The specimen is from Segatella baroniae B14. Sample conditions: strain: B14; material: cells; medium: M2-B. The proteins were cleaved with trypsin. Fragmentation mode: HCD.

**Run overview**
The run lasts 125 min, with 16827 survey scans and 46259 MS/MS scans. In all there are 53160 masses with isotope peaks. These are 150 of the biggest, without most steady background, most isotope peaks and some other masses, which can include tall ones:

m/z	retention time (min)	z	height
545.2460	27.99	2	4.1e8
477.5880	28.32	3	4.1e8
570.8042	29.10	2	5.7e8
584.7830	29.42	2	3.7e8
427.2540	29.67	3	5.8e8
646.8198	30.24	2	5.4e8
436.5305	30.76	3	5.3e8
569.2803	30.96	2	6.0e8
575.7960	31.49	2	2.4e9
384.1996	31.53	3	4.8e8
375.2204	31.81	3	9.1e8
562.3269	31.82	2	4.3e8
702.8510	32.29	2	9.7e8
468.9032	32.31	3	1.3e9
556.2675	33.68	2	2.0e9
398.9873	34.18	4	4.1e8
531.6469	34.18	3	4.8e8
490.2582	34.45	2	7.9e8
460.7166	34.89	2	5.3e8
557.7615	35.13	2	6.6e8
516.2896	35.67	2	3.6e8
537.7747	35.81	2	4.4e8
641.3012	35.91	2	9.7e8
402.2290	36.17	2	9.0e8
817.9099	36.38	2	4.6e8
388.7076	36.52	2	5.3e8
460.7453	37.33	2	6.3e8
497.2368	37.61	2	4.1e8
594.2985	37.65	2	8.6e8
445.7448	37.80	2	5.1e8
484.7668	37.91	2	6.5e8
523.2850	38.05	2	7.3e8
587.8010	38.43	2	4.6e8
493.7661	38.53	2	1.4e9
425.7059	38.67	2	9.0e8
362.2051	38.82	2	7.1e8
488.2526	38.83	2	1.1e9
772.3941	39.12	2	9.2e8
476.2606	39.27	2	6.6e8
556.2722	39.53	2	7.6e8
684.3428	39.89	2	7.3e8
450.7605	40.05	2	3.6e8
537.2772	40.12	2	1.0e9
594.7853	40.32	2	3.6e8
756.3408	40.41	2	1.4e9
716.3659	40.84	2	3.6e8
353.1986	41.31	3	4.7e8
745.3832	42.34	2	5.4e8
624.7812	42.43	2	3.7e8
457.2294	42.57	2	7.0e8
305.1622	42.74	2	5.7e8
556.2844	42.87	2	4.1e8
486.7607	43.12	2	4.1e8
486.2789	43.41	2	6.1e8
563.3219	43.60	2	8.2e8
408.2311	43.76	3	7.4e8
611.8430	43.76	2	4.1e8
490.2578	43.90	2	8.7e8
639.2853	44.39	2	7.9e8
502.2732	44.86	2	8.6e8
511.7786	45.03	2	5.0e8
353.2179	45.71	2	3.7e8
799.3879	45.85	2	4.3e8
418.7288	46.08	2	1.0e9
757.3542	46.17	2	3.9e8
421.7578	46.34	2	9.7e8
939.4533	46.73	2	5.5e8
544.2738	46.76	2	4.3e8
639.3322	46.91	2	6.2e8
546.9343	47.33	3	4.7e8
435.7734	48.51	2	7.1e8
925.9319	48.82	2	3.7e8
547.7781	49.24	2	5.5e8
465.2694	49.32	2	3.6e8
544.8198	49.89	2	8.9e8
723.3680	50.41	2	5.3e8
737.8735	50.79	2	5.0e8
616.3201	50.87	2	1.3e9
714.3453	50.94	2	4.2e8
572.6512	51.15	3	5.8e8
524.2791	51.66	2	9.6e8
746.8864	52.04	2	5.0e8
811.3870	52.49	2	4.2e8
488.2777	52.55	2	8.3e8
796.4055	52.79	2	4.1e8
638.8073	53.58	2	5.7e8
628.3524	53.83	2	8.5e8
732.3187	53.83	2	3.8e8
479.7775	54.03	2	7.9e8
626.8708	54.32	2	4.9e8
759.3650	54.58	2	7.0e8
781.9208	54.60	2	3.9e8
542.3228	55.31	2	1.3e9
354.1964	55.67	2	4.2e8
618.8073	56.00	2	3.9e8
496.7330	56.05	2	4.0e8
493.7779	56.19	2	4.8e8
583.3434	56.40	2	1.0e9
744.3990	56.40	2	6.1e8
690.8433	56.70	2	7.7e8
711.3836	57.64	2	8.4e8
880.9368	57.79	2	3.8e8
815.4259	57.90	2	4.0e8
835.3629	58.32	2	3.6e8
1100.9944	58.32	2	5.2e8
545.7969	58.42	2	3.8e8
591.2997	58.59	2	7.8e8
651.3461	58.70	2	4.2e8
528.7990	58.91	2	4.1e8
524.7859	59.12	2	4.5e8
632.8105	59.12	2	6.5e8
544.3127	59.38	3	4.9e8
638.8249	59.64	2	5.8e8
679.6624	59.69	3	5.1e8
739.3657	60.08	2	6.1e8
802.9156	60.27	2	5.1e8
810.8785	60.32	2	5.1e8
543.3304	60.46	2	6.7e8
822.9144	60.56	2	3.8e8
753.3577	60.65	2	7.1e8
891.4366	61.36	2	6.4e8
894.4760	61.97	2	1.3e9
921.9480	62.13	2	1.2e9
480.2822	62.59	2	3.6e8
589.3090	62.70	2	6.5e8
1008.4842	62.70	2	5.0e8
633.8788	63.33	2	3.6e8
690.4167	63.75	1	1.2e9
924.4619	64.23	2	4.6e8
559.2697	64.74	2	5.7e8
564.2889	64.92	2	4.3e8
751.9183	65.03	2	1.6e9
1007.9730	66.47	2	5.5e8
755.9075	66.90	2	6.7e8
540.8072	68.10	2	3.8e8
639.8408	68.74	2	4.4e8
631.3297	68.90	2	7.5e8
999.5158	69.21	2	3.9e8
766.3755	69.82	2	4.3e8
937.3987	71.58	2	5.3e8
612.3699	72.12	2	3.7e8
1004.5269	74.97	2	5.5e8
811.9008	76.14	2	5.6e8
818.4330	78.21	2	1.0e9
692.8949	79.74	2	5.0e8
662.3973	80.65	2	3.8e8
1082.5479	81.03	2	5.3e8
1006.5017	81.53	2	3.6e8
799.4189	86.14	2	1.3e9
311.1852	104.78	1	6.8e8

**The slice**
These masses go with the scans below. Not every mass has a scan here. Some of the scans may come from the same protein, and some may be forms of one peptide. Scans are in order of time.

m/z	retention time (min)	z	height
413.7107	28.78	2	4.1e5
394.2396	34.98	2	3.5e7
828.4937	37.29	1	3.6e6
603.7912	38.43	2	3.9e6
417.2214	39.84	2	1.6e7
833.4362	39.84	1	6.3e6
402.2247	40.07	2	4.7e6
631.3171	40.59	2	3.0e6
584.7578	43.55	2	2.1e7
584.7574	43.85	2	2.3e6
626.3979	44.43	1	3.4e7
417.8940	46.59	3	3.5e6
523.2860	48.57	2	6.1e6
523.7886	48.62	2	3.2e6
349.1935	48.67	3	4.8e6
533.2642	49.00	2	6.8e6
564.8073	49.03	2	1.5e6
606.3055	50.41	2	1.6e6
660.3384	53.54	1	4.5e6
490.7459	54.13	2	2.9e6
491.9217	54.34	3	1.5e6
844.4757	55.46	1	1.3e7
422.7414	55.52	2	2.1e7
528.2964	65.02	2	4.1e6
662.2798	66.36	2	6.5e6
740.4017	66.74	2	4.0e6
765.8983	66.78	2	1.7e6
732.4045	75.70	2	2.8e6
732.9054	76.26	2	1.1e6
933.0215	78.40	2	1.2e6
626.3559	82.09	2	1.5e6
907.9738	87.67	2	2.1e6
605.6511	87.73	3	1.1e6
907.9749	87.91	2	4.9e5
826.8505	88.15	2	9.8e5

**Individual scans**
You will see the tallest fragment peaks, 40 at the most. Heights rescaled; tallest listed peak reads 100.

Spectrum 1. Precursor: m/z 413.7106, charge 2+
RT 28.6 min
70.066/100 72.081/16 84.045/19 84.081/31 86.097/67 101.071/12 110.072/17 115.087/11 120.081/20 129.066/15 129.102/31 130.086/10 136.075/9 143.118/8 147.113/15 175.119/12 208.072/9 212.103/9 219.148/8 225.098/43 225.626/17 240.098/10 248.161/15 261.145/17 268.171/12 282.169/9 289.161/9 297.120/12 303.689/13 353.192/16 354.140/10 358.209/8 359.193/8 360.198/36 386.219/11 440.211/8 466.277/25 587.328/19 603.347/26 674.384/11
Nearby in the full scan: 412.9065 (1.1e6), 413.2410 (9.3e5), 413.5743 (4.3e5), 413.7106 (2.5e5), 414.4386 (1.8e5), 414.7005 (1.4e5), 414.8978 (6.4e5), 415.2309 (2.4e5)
Explained peaks:
ion	m/z
y1	175.119
y2	289.161
y3	360.198
y6	587.328
b2	240.098
b3	297.120
b4	354.140
a1	84.045
a2	212.103
imm. L/I	86.097
imm. Q	101.071
Suggested sequence: [Gln->pyro-Glu]-QQGGIANR (very high)
Likely co-fragmented peptide: SHKIPAGGLQTK (3+), giving y1 147.113, b2 225.098, y2 248.161, b3 353.192, b4 466.277, y6 603.347, y7 674.384

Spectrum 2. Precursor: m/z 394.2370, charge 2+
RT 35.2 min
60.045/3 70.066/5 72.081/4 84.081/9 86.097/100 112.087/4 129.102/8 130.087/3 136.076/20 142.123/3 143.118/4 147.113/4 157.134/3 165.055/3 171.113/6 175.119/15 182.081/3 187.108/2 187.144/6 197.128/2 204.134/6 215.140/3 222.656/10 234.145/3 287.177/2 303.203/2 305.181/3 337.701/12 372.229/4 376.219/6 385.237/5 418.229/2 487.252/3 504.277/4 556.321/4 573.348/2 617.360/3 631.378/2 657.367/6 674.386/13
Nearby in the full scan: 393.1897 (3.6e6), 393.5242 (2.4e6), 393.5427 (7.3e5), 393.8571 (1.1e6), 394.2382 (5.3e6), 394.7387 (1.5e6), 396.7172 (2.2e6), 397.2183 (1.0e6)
Explained peaks:
ion	m/z
y1	147.113
y2	234.145
y3	305.181
y4	376.219
y5	504.277
y6	617.360
y7	674.386
b2	171.113
y1-H2O	129.102
y1-NH3	130.087
y5-NH3	487.252
a2	143.118
imm. S	60.045
imm. K-NH3	84.081
imm. L/I	86.097
Suggested sequence: LGLQAASK (very high)

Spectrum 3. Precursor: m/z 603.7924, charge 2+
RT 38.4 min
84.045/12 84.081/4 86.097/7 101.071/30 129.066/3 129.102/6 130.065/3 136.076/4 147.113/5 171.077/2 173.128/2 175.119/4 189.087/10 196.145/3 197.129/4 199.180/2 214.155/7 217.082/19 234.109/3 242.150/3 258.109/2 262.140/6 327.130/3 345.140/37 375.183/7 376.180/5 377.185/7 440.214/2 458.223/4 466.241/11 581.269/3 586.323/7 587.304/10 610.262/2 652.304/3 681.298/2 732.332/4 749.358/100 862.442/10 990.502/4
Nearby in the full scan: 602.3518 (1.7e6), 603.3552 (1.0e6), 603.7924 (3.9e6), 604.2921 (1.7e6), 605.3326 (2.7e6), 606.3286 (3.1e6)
Explained peaks:
ion	m/z
y1	175.119
y3	466.241
y4	581.269
y5	652.304
y6	749.358
y6++	375.183
y7	862.442
y8	990.502
b2	217.082
b3	345.140
b4	458.223
y6-NH3	732.332
b3-H2O	327.130
b4-H2O	440.214
a2	189.087
int(QI-CO)	214.155
int(QI)	242.150
int(EQ)	258.109
imm. E-H2O	84.045
imm. L/I	86.097
imm. Q	101.071
imm. Y	136.076
Suggested sequence: SEQIPADQYR (very high)

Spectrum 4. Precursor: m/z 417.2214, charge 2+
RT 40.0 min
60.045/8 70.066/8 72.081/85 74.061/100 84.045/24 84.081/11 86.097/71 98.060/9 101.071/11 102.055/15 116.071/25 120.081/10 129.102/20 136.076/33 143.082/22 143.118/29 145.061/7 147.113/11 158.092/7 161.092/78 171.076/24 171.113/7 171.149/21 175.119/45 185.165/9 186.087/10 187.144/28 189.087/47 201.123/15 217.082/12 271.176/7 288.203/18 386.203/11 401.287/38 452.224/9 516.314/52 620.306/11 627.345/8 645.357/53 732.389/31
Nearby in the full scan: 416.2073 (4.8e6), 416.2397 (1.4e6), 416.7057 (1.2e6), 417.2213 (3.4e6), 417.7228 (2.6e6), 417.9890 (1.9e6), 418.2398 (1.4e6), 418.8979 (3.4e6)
Explained peaks:
ion	m/z
y1	175.119
y2	288.203
y3	401.287
y4	516.314
y5	645.357
y6	732.389
b2	189.087
y1-NH3	158.092
y2-NH3	271.176
y5-H2O	627.345
b2-H2O	171.076
a1	74.061
a2	161.092
int(SE)	217.082
imm. S	60.045
imm. E-H2O	84.045
imm. L/I	86.097
imm. E	102.055
Suggested sequence: TSEDLLR (very high)

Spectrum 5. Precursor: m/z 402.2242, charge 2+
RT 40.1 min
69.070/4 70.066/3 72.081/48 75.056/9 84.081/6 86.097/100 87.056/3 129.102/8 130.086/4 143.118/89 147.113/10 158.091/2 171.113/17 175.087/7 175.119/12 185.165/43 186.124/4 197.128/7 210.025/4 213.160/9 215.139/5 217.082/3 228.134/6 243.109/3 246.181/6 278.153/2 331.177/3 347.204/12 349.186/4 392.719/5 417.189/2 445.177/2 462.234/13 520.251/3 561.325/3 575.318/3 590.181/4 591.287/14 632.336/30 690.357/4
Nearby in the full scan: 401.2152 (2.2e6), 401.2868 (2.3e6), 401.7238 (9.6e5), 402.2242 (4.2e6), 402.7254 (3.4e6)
Explained peaks:
ion	m/z
y1	175.119
y3	347.204
y4	462.234
y5	575.318
y6	632.336
b2	171.113
b3	228.134
y1-NH3	158.091
a2	143.118
p-H2O++	392.719
int(DT)	217.082
imm. L/I	86.097
Suggested sequence: GIGLDTAR selected as M+1 (very high)

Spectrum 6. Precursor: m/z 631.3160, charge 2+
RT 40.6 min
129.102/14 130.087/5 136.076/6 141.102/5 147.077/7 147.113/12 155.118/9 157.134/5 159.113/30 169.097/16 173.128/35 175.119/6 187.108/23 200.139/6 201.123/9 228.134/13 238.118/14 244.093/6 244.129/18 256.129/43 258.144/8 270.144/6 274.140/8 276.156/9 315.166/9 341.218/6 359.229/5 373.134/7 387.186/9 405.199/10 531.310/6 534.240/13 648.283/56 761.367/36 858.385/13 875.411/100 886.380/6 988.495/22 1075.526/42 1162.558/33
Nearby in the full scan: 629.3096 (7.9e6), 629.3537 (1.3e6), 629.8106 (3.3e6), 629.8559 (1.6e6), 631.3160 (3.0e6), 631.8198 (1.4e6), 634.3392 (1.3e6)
Explained peaks:
ion	m/z
y1	147.113
y2	276.156
y3	405.199
y4	534.240
y5	648.283
y6	761.367
y7	875.411
y8	988.495
y9	1075.526
y10	1162.558
b2	187.108
b3	274.140
y1-H2O	129.102
y1-NH3	130.087
y2-H2O	258.144
y3-H2O	387.186
y7-NH3	858.385
b2-H2O	169.097
b3-H2O	256.129
a2	159.113
int(SI-CO)	173.128
int(IN-CO)	200.139
int(SI)	201.123
int(IN)	228.134
int(NE)	244.093
int(SIN)	315.166
int(INI)	341.218
int(NEE)	373.134
Suggested sequence: VSSININEEEK (very high)

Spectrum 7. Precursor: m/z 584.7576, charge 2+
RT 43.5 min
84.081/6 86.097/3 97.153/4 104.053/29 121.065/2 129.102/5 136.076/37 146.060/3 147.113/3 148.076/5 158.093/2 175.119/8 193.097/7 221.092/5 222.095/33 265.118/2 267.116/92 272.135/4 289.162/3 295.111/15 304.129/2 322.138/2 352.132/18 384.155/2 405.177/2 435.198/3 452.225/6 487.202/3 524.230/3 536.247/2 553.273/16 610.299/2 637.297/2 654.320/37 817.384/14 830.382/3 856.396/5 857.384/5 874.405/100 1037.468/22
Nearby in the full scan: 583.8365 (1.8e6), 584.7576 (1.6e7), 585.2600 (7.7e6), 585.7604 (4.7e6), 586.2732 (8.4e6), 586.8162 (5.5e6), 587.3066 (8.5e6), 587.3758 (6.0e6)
Explained peaks:
ion	m/z
y1	175.119
y2	289.162
y3	452.225
y4	553.273
y5	654.320
y6	817.384
y7	874.405
y8	1037.468
b2	295.111
b3	352.132
y1-NH3	158.093
y2-NH3	272.135
y3-NH3	435.198
y4-NH3	536.247
y5-NH3	637.297
y7-H2O	856.396
y7-NH3	857.384
a2	267.116
int(YG-CO)	193.097
int(YG)	221.092
int(YT)	265.118
int(GYT-H2O)	304.129
int(GYT)	322.138
int(YGY)	384.155
imm. M	104.053
imm. Y	136.076
Suggested sequence: MYGYTTYNR (very high)

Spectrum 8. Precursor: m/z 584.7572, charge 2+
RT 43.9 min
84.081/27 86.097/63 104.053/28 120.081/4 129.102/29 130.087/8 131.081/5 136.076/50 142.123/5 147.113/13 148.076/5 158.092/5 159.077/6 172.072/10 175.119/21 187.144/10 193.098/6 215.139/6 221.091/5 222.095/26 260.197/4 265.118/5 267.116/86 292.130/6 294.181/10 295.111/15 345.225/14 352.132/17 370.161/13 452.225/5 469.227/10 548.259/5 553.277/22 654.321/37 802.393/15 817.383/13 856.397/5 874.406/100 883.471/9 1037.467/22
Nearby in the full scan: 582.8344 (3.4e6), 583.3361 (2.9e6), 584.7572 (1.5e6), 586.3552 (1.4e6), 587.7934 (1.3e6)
The same precursor as scan 7 and at about the same time. The peaks in common include that scan's b3, y1, y3, y4, y5, y6, y7 and y8.
Explained peaks:
ion	m/z
y1	175.119
y3	452.225
y4	553.277
y5	654.321
y6	817.383
y7	874.406
y8	1037.467
b2	295.111
b3	352.132
y1-NH3	158.092
y7-H2O	856.397
a2	267.116
int(YG-CO)	193.098
int(YG)	221.091
int(YT)	265.118
imm. M	104.053
imm. Y	136.076
Suggested sequence: MYGYTTYNR (very high)

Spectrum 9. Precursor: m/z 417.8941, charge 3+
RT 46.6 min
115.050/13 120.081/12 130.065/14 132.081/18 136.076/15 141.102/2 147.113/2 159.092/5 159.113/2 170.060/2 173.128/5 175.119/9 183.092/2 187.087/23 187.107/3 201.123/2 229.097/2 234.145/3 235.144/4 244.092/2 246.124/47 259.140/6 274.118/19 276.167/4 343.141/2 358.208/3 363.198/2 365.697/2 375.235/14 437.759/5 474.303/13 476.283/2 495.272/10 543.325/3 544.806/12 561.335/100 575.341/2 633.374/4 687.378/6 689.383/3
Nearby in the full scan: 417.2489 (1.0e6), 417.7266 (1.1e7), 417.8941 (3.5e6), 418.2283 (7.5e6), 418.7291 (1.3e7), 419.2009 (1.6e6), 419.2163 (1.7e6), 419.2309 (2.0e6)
Explained peaks:
ion	m/z
y1	175.119
y2	276.167
y3	363.198
y4	476.283
y7++	437.759
y8++	495.272
y9++	544.806
y2-NH3	259.140
a2	235.144
imm. Y	136.076
Suggested sequence: YVDRLELSTR (very high)

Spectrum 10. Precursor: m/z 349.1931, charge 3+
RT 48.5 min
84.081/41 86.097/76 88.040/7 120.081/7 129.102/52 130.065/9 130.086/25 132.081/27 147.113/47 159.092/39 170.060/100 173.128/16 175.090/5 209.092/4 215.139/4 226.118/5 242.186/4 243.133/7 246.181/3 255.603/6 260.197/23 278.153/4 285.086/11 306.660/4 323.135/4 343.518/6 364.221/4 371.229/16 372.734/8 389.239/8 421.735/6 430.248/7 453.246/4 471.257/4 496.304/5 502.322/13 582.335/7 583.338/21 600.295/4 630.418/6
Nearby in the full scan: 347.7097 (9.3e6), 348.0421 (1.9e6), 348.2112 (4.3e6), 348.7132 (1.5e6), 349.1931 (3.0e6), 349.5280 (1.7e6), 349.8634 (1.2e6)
Explained peaks:
ion	m/z
y1	147.113
y2	260.197
y3	389.239
y4	502.322
y5	630.418
y6++	372.734
y7++	430.248
y1-H2O	129.102
y1-NH3	130.086
y2-H2O	242.186
y3-H2O	371.229
y6-NH3++	364.221
y7-NH3++	421.735
p-NH3+++	343.518
int(LE-CO)	215.139
int(LE)	243.133
int(DNKL)	471.257
imm. K-NH3	84.081
imm. L/I	86.097
imm. D	88.040
imm. W	159.092
Suggested sequence: WDNKLELK (very high)

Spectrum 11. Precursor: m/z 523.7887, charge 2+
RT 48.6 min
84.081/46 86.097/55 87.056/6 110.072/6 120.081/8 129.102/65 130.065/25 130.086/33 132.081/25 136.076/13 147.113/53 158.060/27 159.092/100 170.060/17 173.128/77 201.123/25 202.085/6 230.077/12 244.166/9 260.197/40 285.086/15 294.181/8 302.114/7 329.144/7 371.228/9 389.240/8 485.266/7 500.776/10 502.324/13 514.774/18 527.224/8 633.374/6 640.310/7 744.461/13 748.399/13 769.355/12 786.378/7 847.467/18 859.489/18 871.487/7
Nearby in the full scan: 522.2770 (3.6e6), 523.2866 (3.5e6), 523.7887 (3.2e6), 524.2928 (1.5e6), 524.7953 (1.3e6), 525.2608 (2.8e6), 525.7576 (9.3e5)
Explained peaks:
ion	m/z
y1	147.113
y2	260.197
y3	389.240
y4	502.324
y6	744.461
y7	859.489
b2	302.114
b6	786.378
y1-H2O	129.102
y1-NH3	130.086
y3-H2O	371.228
b4-NH3	527.224
b5-NH3	640.310
b6-NH3	769.355
p-NH3++	514.774
int(DN)	230.077
imm. K-NH3	84.081
imm. L/I	86.097
imm. N	87.056
imm. W	159.092
Suggested sequence: WDNKLELK selected as M+1 (very high)

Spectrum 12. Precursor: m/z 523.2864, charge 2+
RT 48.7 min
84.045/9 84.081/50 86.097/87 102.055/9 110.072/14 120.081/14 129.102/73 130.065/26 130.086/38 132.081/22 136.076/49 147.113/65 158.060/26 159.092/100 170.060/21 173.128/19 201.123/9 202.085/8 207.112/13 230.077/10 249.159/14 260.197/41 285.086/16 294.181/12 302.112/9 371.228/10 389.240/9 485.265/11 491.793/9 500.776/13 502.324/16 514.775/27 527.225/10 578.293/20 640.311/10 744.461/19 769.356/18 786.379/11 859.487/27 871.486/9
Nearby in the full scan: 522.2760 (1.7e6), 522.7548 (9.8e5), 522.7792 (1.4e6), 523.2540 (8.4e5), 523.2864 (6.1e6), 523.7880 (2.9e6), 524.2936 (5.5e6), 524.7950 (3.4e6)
The same neutral mass as scan 10, at another charge and at about the same time. The peaks in common include scan 10's y1, y2, y3 and y4.
Explained peaks:
ion	m/z
y1	147.113
y2	260.197
y3	389.240
y4	502.324
y6	744.461
y7	859.487
b2	302.112
b6	786.379
y1-H2O	129.102
y1-NH3	130.086
y3-H2O	371.228
b4-NH3	527.225
b5-NH3	640.311
b6-NH3	769.356
p-NH3++	514.775
int(DN)	230.077
imm. E-H2O	84.045
imm. K-NH3	84.081
imm. L/I	86.097
imm. E	102.055
imm. W	159.092
Suggested sequence: WDNKLELK (very high)

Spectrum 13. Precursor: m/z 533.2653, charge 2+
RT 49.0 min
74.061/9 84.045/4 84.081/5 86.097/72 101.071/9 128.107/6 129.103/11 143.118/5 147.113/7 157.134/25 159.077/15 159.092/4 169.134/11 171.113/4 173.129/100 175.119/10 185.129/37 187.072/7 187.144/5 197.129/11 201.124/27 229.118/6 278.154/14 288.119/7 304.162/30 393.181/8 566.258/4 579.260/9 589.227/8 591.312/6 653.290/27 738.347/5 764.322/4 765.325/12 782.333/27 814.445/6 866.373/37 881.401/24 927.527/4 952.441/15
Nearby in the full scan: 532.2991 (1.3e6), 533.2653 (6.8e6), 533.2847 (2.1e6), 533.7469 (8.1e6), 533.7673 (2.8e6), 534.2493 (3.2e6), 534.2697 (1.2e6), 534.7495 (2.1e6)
Explained peaks:
ion	m/z
y1	175.119
y2	304.162
y4	566.258
y5	653.290
y6	782.333
y7	881.401
y8	952.441
b2	185.129
y6-H2O	764.322
a2	157.134
int(AV-CO)	143.118
int(AV)	171.113
int(VE-CO)	201.124
int(VE)	229.118
imm. E-H2O	84.045
imm. L/I	86.097
Suggested sequence: IAVESFDER (very high)

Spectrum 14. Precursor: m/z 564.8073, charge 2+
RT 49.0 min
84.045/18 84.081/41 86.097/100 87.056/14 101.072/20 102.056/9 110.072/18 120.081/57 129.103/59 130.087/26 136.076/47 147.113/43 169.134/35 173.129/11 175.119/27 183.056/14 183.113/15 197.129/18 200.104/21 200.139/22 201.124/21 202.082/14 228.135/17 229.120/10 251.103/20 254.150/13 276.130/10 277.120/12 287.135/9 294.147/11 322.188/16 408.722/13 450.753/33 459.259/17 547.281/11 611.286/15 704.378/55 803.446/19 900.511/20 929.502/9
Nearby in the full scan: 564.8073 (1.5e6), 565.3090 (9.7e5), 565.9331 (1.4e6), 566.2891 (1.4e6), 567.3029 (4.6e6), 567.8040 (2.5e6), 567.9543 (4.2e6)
Explained peaks:
ion	m/z
y1	147.113
y7	704.378
y8	803.446
y9++	450.753
b2	229.120
y1-H2O	129.103
y1-NH3	130.087
a2	201.124
int(VGA)	228.135
int(PVG)	254.150
imm. K-NH3	84.081
imm. L/I	86.097
Suggested sequence: IDPVGAC[Propionamide]VGVK (very low)

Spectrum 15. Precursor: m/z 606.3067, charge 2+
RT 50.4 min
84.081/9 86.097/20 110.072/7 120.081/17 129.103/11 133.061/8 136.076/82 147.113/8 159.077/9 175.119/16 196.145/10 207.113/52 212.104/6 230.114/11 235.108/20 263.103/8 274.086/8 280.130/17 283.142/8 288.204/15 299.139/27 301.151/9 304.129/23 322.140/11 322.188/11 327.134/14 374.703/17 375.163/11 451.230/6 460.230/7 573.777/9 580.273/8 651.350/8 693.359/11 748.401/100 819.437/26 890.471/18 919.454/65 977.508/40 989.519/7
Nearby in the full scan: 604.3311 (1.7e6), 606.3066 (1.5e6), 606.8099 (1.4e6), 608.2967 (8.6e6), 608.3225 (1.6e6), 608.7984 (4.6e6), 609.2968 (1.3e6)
Explained peaks: none
Suggested sequence: none found

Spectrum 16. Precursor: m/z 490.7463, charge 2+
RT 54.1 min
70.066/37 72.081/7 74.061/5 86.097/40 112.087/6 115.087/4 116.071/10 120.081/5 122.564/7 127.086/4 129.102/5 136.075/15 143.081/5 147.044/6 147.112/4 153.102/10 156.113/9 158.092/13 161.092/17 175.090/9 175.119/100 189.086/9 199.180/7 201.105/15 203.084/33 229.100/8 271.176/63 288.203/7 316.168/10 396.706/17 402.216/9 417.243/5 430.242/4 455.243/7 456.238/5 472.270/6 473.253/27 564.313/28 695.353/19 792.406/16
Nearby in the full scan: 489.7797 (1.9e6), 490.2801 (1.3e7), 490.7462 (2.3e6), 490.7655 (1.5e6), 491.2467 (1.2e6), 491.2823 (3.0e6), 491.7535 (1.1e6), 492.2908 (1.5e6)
Explained peaks:
ion	m/z
y1	175.119
y3	417.243
y4	564.313
y5	695.353
y6	792.406
y6++	396.706
b2	189.086
y1-NH3	158.092
a1	74.061
a2	161.092
int(PM-CO)	201.105
int(PM)	229.100
imm. P	70.066
imm. L/I	86.097
imm. R-NH3	112.087
imm. F	120.081
Suggested sequence: TSPMFLER (very high)

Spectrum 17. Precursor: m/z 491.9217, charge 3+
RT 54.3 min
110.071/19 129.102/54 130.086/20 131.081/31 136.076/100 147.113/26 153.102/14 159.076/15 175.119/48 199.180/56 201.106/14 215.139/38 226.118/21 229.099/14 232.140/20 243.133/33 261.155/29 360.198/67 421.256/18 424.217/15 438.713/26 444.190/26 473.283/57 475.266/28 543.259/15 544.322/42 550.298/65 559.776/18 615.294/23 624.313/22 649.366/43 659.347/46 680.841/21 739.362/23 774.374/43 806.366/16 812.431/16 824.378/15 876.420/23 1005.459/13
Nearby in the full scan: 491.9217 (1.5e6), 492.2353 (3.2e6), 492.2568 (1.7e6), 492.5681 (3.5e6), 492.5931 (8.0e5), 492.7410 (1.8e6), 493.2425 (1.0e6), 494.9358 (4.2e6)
Explained peaks:
ion	m/z
y1	147.113
y2	261.155
y2++	131.081
y3	424.217
y6	739.362
y7	876.420
y7++	438.713
y8	1005.459
y9++	559.776
y11++	680.841
y1-H2O	129.102
y1-NH3	130.086
y10-H2O++	615.294
a2	199.180
imm. H	110.071
imm. Y	136.076
Suggested sequence: ILELEHDSLYNK (very high)
Likely co-fragmented peptide: SAPMTNVDDALQGR (3+), giving b2 159.076, y1 175.119, y2 232.140, y3 360.198, y4 473.283, y5 544.322, y6 659.347, y7 774.374

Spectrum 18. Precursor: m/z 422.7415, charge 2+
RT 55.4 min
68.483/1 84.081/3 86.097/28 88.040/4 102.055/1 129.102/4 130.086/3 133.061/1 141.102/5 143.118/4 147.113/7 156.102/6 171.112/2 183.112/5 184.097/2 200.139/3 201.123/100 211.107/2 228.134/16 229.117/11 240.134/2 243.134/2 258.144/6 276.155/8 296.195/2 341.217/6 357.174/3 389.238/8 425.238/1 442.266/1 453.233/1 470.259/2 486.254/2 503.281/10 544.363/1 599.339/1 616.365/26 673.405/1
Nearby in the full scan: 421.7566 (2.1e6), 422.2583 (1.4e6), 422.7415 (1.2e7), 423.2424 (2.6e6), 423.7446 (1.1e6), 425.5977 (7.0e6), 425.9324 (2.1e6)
Explained peaks:
ion	m/z
y1	147.113
y2	276.155
y3	389.238
y4	503.281
y5	616.365
b2	229.117
y1-H2O	129.102
y1-NH3	130.086
y2-H2O	258.144
y4-NH3	486.254
y5-NH3	599.339
b2-H2O	211.107
a1	88.040
a2	201.123
int(LN-CO)	200.139
int(LN)	228.134
int(LE)	243.134
int(ILN)	341.217
int(NLE)	357.174
int(LNLE)	470.259
imm. K-NH3	84.081
imm. L/I	86.097
imm. E	102.055
Suggested sequence: DILNLEK (very high)

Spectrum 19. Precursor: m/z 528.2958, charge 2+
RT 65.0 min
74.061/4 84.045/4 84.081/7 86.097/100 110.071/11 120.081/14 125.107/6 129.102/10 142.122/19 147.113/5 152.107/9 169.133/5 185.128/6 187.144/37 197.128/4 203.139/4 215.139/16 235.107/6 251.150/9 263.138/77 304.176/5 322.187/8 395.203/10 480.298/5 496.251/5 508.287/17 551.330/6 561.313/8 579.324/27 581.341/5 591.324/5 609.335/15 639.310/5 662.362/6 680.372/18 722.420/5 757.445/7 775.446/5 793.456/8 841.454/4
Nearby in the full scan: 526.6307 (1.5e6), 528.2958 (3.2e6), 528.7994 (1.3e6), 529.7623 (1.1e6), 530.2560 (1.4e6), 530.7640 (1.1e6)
Explained peaks:
ion	m/z
y2	263.138
y8	841.454
b2	215.139
b6	609.335
b7	722.420
b8	793.456
b2-H2O	197.128
b6-H2O	591.324
b8-H2O	775.446
a2	187.144
a6	581.341
int(LA)	185.128
int(HL)	251.150
int(HLA)	322.187
int(GTVH)	395.203
imm. T	74.061
imm. L/I	86.097
imm. H	110.071
imm. F	120.081
Suggested sequence: LTGTVHLAPF (low)

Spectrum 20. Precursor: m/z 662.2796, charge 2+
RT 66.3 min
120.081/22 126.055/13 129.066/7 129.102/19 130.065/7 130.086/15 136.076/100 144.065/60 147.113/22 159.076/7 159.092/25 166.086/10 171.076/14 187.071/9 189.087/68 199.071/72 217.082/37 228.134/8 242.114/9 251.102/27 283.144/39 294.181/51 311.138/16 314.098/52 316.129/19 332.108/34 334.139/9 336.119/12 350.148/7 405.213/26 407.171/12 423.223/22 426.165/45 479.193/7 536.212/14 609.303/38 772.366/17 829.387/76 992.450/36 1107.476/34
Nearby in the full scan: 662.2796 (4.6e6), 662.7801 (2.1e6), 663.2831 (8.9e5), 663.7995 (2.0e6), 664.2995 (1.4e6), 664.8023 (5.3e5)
Explained peaks:
ion	m/z
y1	147.113
y2	294.181
y3	423.223
y4	609.303
y5	772.366
y6	829.387
y7	992.450
y8	1107.476
b2	217.082
b3	332.108
y1-H2O	129.102
y1-NH3	130.086
y3-H2O	405.213
b2-H2O	199.071
b3-H2O	314.098
a2	189.087
int(WE)	316.129
int(DYG)	336.119
int(YW)	350.148
int(GYW)	407.171
int(YWE)	479.193
int(GYWE)	536.212
imm. F	120.081
imm. Y	136.076
imm. W	159.092
Suggested sequence: DTDYGYWEFK (very high)

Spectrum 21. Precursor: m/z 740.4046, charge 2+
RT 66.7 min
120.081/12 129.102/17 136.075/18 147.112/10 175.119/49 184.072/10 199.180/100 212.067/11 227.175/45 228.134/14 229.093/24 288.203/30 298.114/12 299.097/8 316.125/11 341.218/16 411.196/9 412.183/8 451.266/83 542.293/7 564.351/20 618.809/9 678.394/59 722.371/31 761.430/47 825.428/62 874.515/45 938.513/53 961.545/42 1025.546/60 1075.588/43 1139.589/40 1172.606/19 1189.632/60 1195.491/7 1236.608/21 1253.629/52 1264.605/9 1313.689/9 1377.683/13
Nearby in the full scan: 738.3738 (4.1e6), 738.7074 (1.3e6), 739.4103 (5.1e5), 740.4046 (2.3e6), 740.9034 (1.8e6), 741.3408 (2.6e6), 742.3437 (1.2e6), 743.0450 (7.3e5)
Explained peaks:
ion	m/z
y1	175.119
y2	288.203
y3	451.266
y4	564.351
y5	678.394
y6	825.428
y7	938.513
y8	1025.546
y9	1139.589
y10	1253.629
b2	227.175
b3	341.218
b5	542.293
y6-CH4SO	761.430
y7-CH4SO	874.515
y8-CH4SO	961.545
y9-CH4SO	1075.588
y10-CH4SO	1189.632
y10-NH3	1236.608
y10-NH3++	618.809
a2	199.180
int(LN)	228.134
int(NN)	229.093
int(NNS-H2O)	298.114
int(NNS)	316.125
imm. Y	136.075
Suggested sequence: LLNNSLM[Oxidation]NIYLR (very high)

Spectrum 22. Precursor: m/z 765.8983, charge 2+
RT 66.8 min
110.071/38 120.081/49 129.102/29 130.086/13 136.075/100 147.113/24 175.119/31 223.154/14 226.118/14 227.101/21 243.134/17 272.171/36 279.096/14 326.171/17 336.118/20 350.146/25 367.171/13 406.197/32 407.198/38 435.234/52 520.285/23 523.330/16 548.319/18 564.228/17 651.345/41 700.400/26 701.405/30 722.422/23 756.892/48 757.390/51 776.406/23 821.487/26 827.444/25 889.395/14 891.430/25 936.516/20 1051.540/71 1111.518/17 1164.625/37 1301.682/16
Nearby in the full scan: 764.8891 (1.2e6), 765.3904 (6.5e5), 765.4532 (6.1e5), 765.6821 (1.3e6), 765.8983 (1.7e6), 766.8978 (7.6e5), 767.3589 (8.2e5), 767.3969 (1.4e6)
Explained peaks:
ion	m/z
y1	175.119
y6	722.422
y7	821.487
y8	936.516
y9	1051.540
y10	1164.625
y11	1301.682
y11++	651.345
b3	367.171
b3-NH3	350.146
p-H2O++	756.892
p-NH3++	757.390
imm. H	110.071
imm. F	120.081
Suggested sequence: QTHIDDVSLSFLR (very high)

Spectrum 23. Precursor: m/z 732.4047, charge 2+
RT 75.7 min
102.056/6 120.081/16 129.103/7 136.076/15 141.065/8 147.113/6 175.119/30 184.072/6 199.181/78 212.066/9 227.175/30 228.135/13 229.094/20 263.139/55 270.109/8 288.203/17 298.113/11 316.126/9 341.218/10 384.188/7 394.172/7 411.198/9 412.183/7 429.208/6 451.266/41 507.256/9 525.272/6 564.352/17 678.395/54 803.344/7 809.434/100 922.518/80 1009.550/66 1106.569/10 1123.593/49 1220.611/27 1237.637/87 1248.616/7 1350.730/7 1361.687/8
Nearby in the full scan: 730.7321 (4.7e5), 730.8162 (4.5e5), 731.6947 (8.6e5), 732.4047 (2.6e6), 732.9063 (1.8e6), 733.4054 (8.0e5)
Relative to scan 21, the neutral mass is about 16.00 Da lighter. Recurring here: that scan's b2, b3, y1, y2, y3, y4 and y5. Shifted by that mass: scan 21's y6 to 809.434, y7 to 922.518, y8 to 1009.550, y9 to 1123.593, y10 to 1237.637.
Explained peaks:
ion	m/z
y1	175.119
y2	288.203
y3	451.266
y4	564.352
y5	678.395
y6	809.434
y7	922.518
y8	1009.550
y9	1123.593
y10	1237.637
y11	1350.730
b2	227.175
b3	341.218
y9-NH3	1106.569
y10-NH3	1220.611
b5-NH3	525.272
a2	199.181
int(LN)	228.135
int(NN)	229.094
int(NNS-H2O)	298.113
int(NNS)	316.126
int(LNNS)	429.208
imm. Y	136.076
Suggested sequence: LLNNSLMNIYLR (very high)

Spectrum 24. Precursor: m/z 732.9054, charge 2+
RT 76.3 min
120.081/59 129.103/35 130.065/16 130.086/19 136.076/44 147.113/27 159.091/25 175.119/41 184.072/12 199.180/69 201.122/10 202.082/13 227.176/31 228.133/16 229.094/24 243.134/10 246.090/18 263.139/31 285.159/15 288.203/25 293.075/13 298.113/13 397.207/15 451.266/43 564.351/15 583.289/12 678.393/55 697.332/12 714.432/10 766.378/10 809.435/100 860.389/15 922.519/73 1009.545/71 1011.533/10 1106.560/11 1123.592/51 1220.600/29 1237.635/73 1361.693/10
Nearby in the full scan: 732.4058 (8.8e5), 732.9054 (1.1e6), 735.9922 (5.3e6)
Explained peaks:
ion	m/z
y1	175.119
y2	288.203
y3	451.266
y4	564.351
y5	678.393
y6	809.435
y7	922.519
y8	1009.545
y9	1123.592
y10	1237.635
b2	227.176
y9-NH3	1106.560
y10-NH3	1220.600
a2	199.180
int(NS-H2O)	184.072
int(SL)	201.122
int(NS)	202.082
int(LN)	228.133
int(NN)	229.094
int(MN)	246.090
imm. Y	136.076
Suggested sequence: LLNNSLMNIYLR selected as M+1 (very high)

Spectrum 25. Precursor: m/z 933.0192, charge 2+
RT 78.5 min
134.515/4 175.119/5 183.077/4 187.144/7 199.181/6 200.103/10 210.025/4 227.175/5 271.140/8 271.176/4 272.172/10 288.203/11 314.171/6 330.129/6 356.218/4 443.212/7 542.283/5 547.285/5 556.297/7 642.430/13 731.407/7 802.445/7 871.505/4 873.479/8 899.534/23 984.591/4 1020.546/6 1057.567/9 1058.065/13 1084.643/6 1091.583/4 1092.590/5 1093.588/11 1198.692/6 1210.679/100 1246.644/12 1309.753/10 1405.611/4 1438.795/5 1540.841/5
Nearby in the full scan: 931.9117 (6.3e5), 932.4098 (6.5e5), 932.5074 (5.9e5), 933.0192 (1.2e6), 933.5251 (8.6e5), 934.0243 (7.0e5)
Explained peaks:
ion	m/z
y1	175.119
y2	288.203
y6	642.430
y8	871.505
y9	984.591
y11	1210.679
y12	1309.753
y13	1438.795
b2	227.175
b3	356.218
b5	556.297
y2-NH3	271.176
a2	199.181
int(LEA)	314.171
int(EAE)	330.129
int(LEAE)	443.212
Suggested sequence: LLEAEVPEINDGLIAIR (very high)
Likely co-fragmented peptide: AQAAGVIAPDFTLNDINGKPLSLSNLR (3+), giving b2 200.103, b3 271.140, y8 899.534, y10 1084.643, y11 1198.692, y14 1540.841

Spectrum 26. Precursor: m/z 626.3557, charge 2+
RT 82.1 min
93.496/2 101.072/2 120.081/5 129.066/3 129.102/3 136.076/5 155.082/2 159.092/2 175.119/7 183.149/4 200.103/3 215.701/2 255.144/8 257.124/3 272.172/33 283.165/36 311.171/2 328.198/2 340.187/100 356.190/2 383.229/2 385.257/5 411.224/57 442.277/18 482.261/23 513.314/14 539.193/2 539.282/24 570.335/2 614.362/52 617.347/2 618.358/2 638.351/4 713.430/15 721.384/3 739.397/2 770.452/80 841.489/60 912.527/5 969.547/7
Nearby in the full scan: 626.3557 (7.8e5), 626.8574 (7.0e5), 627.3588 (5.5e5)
Explained peaks: none
Suggested sequence: not identified

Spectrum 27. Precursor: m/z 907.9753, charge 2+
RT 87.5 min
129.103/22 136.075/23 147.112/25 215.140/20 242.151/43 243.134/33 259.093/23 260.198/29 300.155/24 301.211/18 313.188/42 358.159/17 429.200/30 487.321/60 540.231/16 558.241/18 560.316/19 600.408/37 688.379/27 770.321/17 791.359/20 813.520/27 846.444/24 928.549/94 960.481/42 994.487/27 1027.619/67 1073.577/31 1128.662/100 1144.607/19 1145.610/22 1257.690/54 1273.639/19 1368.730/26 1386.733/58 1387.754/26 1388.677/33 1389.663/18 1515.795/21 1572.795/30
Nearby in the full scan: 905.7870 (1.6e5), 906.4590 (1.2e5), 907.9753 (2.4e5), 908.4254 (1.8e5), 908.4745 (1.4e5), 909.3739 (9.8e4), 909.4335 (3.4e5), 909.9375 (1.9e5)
Explained peaks:
ion	m/z
y1	147.112
y2	260.198
y4	487.321
y5	600.408
y7	813.520
y8	928.549
y9	1027.619
y10	1128.662
y11	1257.690
y12	1386.733
y13	1515.795
b3	300.155
b4	429.200
b5	558.241
y1-H2O	129.103
y12-H2O	1368.730
b5-H2O	540.231
b7-H2O	770.321
int(LE-CO)	215.140
int(LE)	243.134
int(EE)	259.093
int(DLE)	358.159
Suggested sequence: ADLEEETVDNVINILK (very high)

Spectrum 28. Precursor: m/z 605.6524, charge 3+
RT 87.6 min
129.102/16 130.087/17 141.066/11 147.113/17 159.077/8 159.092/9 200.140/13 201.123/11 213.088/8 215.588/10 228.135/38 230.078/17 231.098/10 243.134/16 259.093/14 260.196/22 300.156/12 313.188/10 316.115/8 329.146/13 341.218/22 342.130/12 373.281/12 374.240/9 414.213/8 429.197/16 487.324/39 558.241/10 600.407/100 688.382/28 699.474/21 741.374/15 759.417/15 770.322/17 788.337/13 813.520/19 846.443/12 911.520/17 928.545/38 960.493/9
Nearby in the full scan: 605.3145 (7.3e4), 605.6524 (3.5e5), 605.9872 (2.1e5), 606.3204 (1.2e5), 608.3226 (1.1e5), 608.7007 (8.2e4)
Same neutral mass as scan 27, in a different charge state and at about the same time. Shared peaks include scan 27's b4, b5, y1, y2, y4, y5, y7 and y8.
Explained peaks:
ion	m/z
y1	147.113
y2	260.196
y3	373.281
y4	487.324
y5	600.407
y6	699.474
y7	813.520
y8	928.545
b3	300.156
b4	429.197
b5	558.241
b7	788.337
y1-H2O	129.102
y1-NH3	130.087
y8-NH3	911.520
b7-H2O	770.322
a2	159.077
int(IN-CO)	200.140
int(TV)	201.123
int(ET-H2O)	213.088
int(IN)	228.135
int(DN)	230.078
int(ET)	231.098
int(LE)	243.134
int(EE)	259.093
int(VDN)	329.146
int(INI)	341.218
Suggested sequence: ADLEEETVDNVINILK (very high)

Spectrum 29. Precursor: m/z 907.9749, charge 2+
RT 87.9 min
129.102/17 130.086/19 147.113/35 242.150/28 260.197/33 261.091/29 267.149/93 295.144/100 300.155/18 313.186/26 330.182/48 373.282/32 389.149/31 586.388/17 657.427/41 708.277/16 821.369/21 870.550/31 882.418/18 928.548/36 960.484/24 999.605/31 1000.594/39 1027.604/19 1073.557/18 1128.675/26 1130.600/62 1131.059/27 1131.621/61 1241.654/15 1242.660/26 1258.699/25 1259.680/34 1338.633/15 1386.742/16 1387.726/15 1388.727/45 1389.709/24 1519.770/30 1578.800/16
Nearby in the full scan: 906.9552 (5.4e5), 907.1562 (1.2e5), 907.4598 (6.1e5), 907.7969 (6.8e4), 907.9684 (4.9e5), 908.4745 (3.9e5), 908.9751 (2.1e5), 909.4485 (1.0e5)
Same neutral mass as scan 28, in a different charge state and at about the same time. Shared peaks include scan 28's b3, y1, y2, y3 and y8.
Explained peaks:
ion	m/z
y1	147.113
y2	260.197
y3	373.282
y8	928.548
y9	1027.604
y10	1128.675
y12	1386.742
b3	300.155
y1-H2O	129.102
y1-NH3	130.086
Suggested sequence: ADLEEETVDNVINILK (very high)

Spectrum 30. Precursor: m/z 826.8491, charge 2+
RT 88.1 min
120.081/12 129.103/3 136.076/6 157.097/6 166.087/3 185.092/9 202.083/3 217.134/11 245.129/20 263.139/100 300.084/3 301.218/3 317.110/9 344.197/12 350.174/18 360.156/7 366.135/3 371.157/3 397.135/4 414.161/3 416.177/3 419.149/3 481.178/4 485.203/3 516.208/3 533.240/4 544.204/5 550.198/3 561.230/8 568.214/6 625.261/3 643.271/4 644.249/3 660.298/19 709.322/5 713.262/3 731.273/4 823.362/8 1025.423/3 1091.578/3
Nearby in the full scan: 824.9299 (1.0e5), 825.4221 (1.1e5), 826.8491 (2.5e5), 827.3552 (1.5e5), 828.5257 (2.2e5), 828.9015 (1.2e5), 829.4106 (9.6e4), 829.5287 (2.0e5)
Explained peaks:
ion	m/z
y1	166.087
y2	263.139
y3	350.174
b2	202.083
b3	317.110
b4	414.161
b5	561.230
b6	660.298
b7	823.362
b9	1025.423
y2-H2O	245.129
b3-NH3	300.084
b4-NH3	397.135
b5-NH3	544.204
b6-NH3	643.271
a5	533.240
int(SP-CO)	157.097
int(SP)	185.092
int(PFV)	344.197
int(DPF)	360.156
int(SDFM)	481.178
int(PFVYSD)	709.322
imm. F	120.081
imm. Y	136.076
Suggested sequence: SNDPFVYSDFMSPF (very high)

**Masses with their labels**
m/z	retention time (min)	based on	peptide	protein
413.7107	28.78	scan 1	[Gln->pyro-Glu]-QQGGIANR	Uncharacterized protein (D8DWZ1)
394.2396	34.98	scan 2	LGLQAASK	Uncharacterized protein (D8DWZ1)
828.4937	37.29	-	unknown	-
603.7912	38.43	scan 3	SEQIPADQYR	nusA
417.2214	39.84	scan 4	TSEDLLR	Uncharacterized protein (D8DWZ1)
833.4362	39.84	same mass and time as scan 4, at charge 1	TSEDLLR	Uncharacterized protein (D8DWZ1)
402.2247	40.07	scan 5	GIGLDTAR selected as M+1	nusA
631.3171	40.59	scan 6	VSSININEEEK	nusA
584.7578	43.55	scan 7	MYGYTTYNR	Uncharacterized protein (D8DWZ1)
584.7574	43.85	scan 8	MYGYTTYNR	Uncharacterized protein (D8DWZ1)
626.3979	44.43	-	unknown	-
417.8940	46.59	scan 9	YVDRLELSTR	Uncharacterized protein (D8DWZ1)
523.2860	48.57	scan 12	WDNKLELK	Uncharacterized protein (D8DWZ1)
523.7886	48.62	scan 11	WDNKLELK selected as M+1	Uncharacterized protein (D8DWZ1)
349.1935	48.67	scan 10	WDNKLELK	Uncharacterized protein (D8DWZ1)
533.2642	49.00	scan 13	IAVESFDER	nusA
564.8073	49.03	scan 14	IDPVGAC[Propionamide]VGVK (only a guess)	nusA, if the peptide is right
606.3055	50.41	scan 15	unknown	-
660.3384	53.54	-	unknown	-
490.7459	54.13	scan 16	TSPMFLER	nusA
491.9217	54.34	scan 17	ILELEHDSLYNK	nusA
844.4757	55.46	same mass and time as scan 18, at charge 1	DILNLEK	Uncharacterized protein (D8DWZ1)
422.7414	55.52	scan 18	DILNLEK	Uncharacterized protein (D8DWZ1)
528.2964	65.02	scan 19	LTGTVHLAPF (uncertain)	Uncharacterized protein (D8DWZ1), if the peptide is right
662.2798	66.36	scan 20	DTDYGYWEFK	Uncharacterized protein (D8DWZ1)
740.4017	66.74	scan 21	LLNNSLM[Oxidation]NIYLR	Uncharacterized protein (D8DWZ1)
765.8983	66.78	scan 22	QTHIDDVSLSFLR	Uncharacterized protein (D8DWZ1)
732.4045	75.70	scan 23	LLNNSLMNIYLR	Uncharacterized protein (D8DWZ1)
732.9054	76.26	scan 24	LLNNSLMNIYLR selected as M+1	Uncharacterized protein (D8DWZ1)
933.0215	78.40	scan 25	LLEAEVPEINDGLIAIR	nusA
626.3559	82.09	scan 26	unknown	-
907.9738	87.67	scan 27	ADLEEETVDNVINILK	nusA
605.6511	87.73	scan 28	ADLEEETVDNVINILK	nusA
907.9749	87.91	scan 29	ADLEEETVDNVINILK	nusA
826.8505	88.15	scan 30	SNDPFVYSDFMSPF	Uncharacterized protein (D8DWZ1)

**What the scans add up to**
- Scans 1, 2, 4, 7, 8, 9, 10, 11, 12, 18, 20, 21, 22, 23, 24 and 30: 11 peptides of Uncharacterized protein (PBR_2219, D8DWZ1, Segatella baroniae). These scans cover residues 14-26, 70-96, 201-208, 224-230, 235-242, 261-274, 308-317, 352-360 and 394-403 of its 414 residues. Scan 19 may belong here too.
- Scans 3, 5, 6, 13, 16, 17, 25, 27, 28 and 29: 8 peptides of Transcription termination/antitermination protein NusA (nusA, D8DXI0, Segatella baroniae). These scans cover residues 128-139, 175-184, 210-234, 246-254, 303-313, 380-387 and 401-416 of its 420 residues. Scan 14 may belong here too.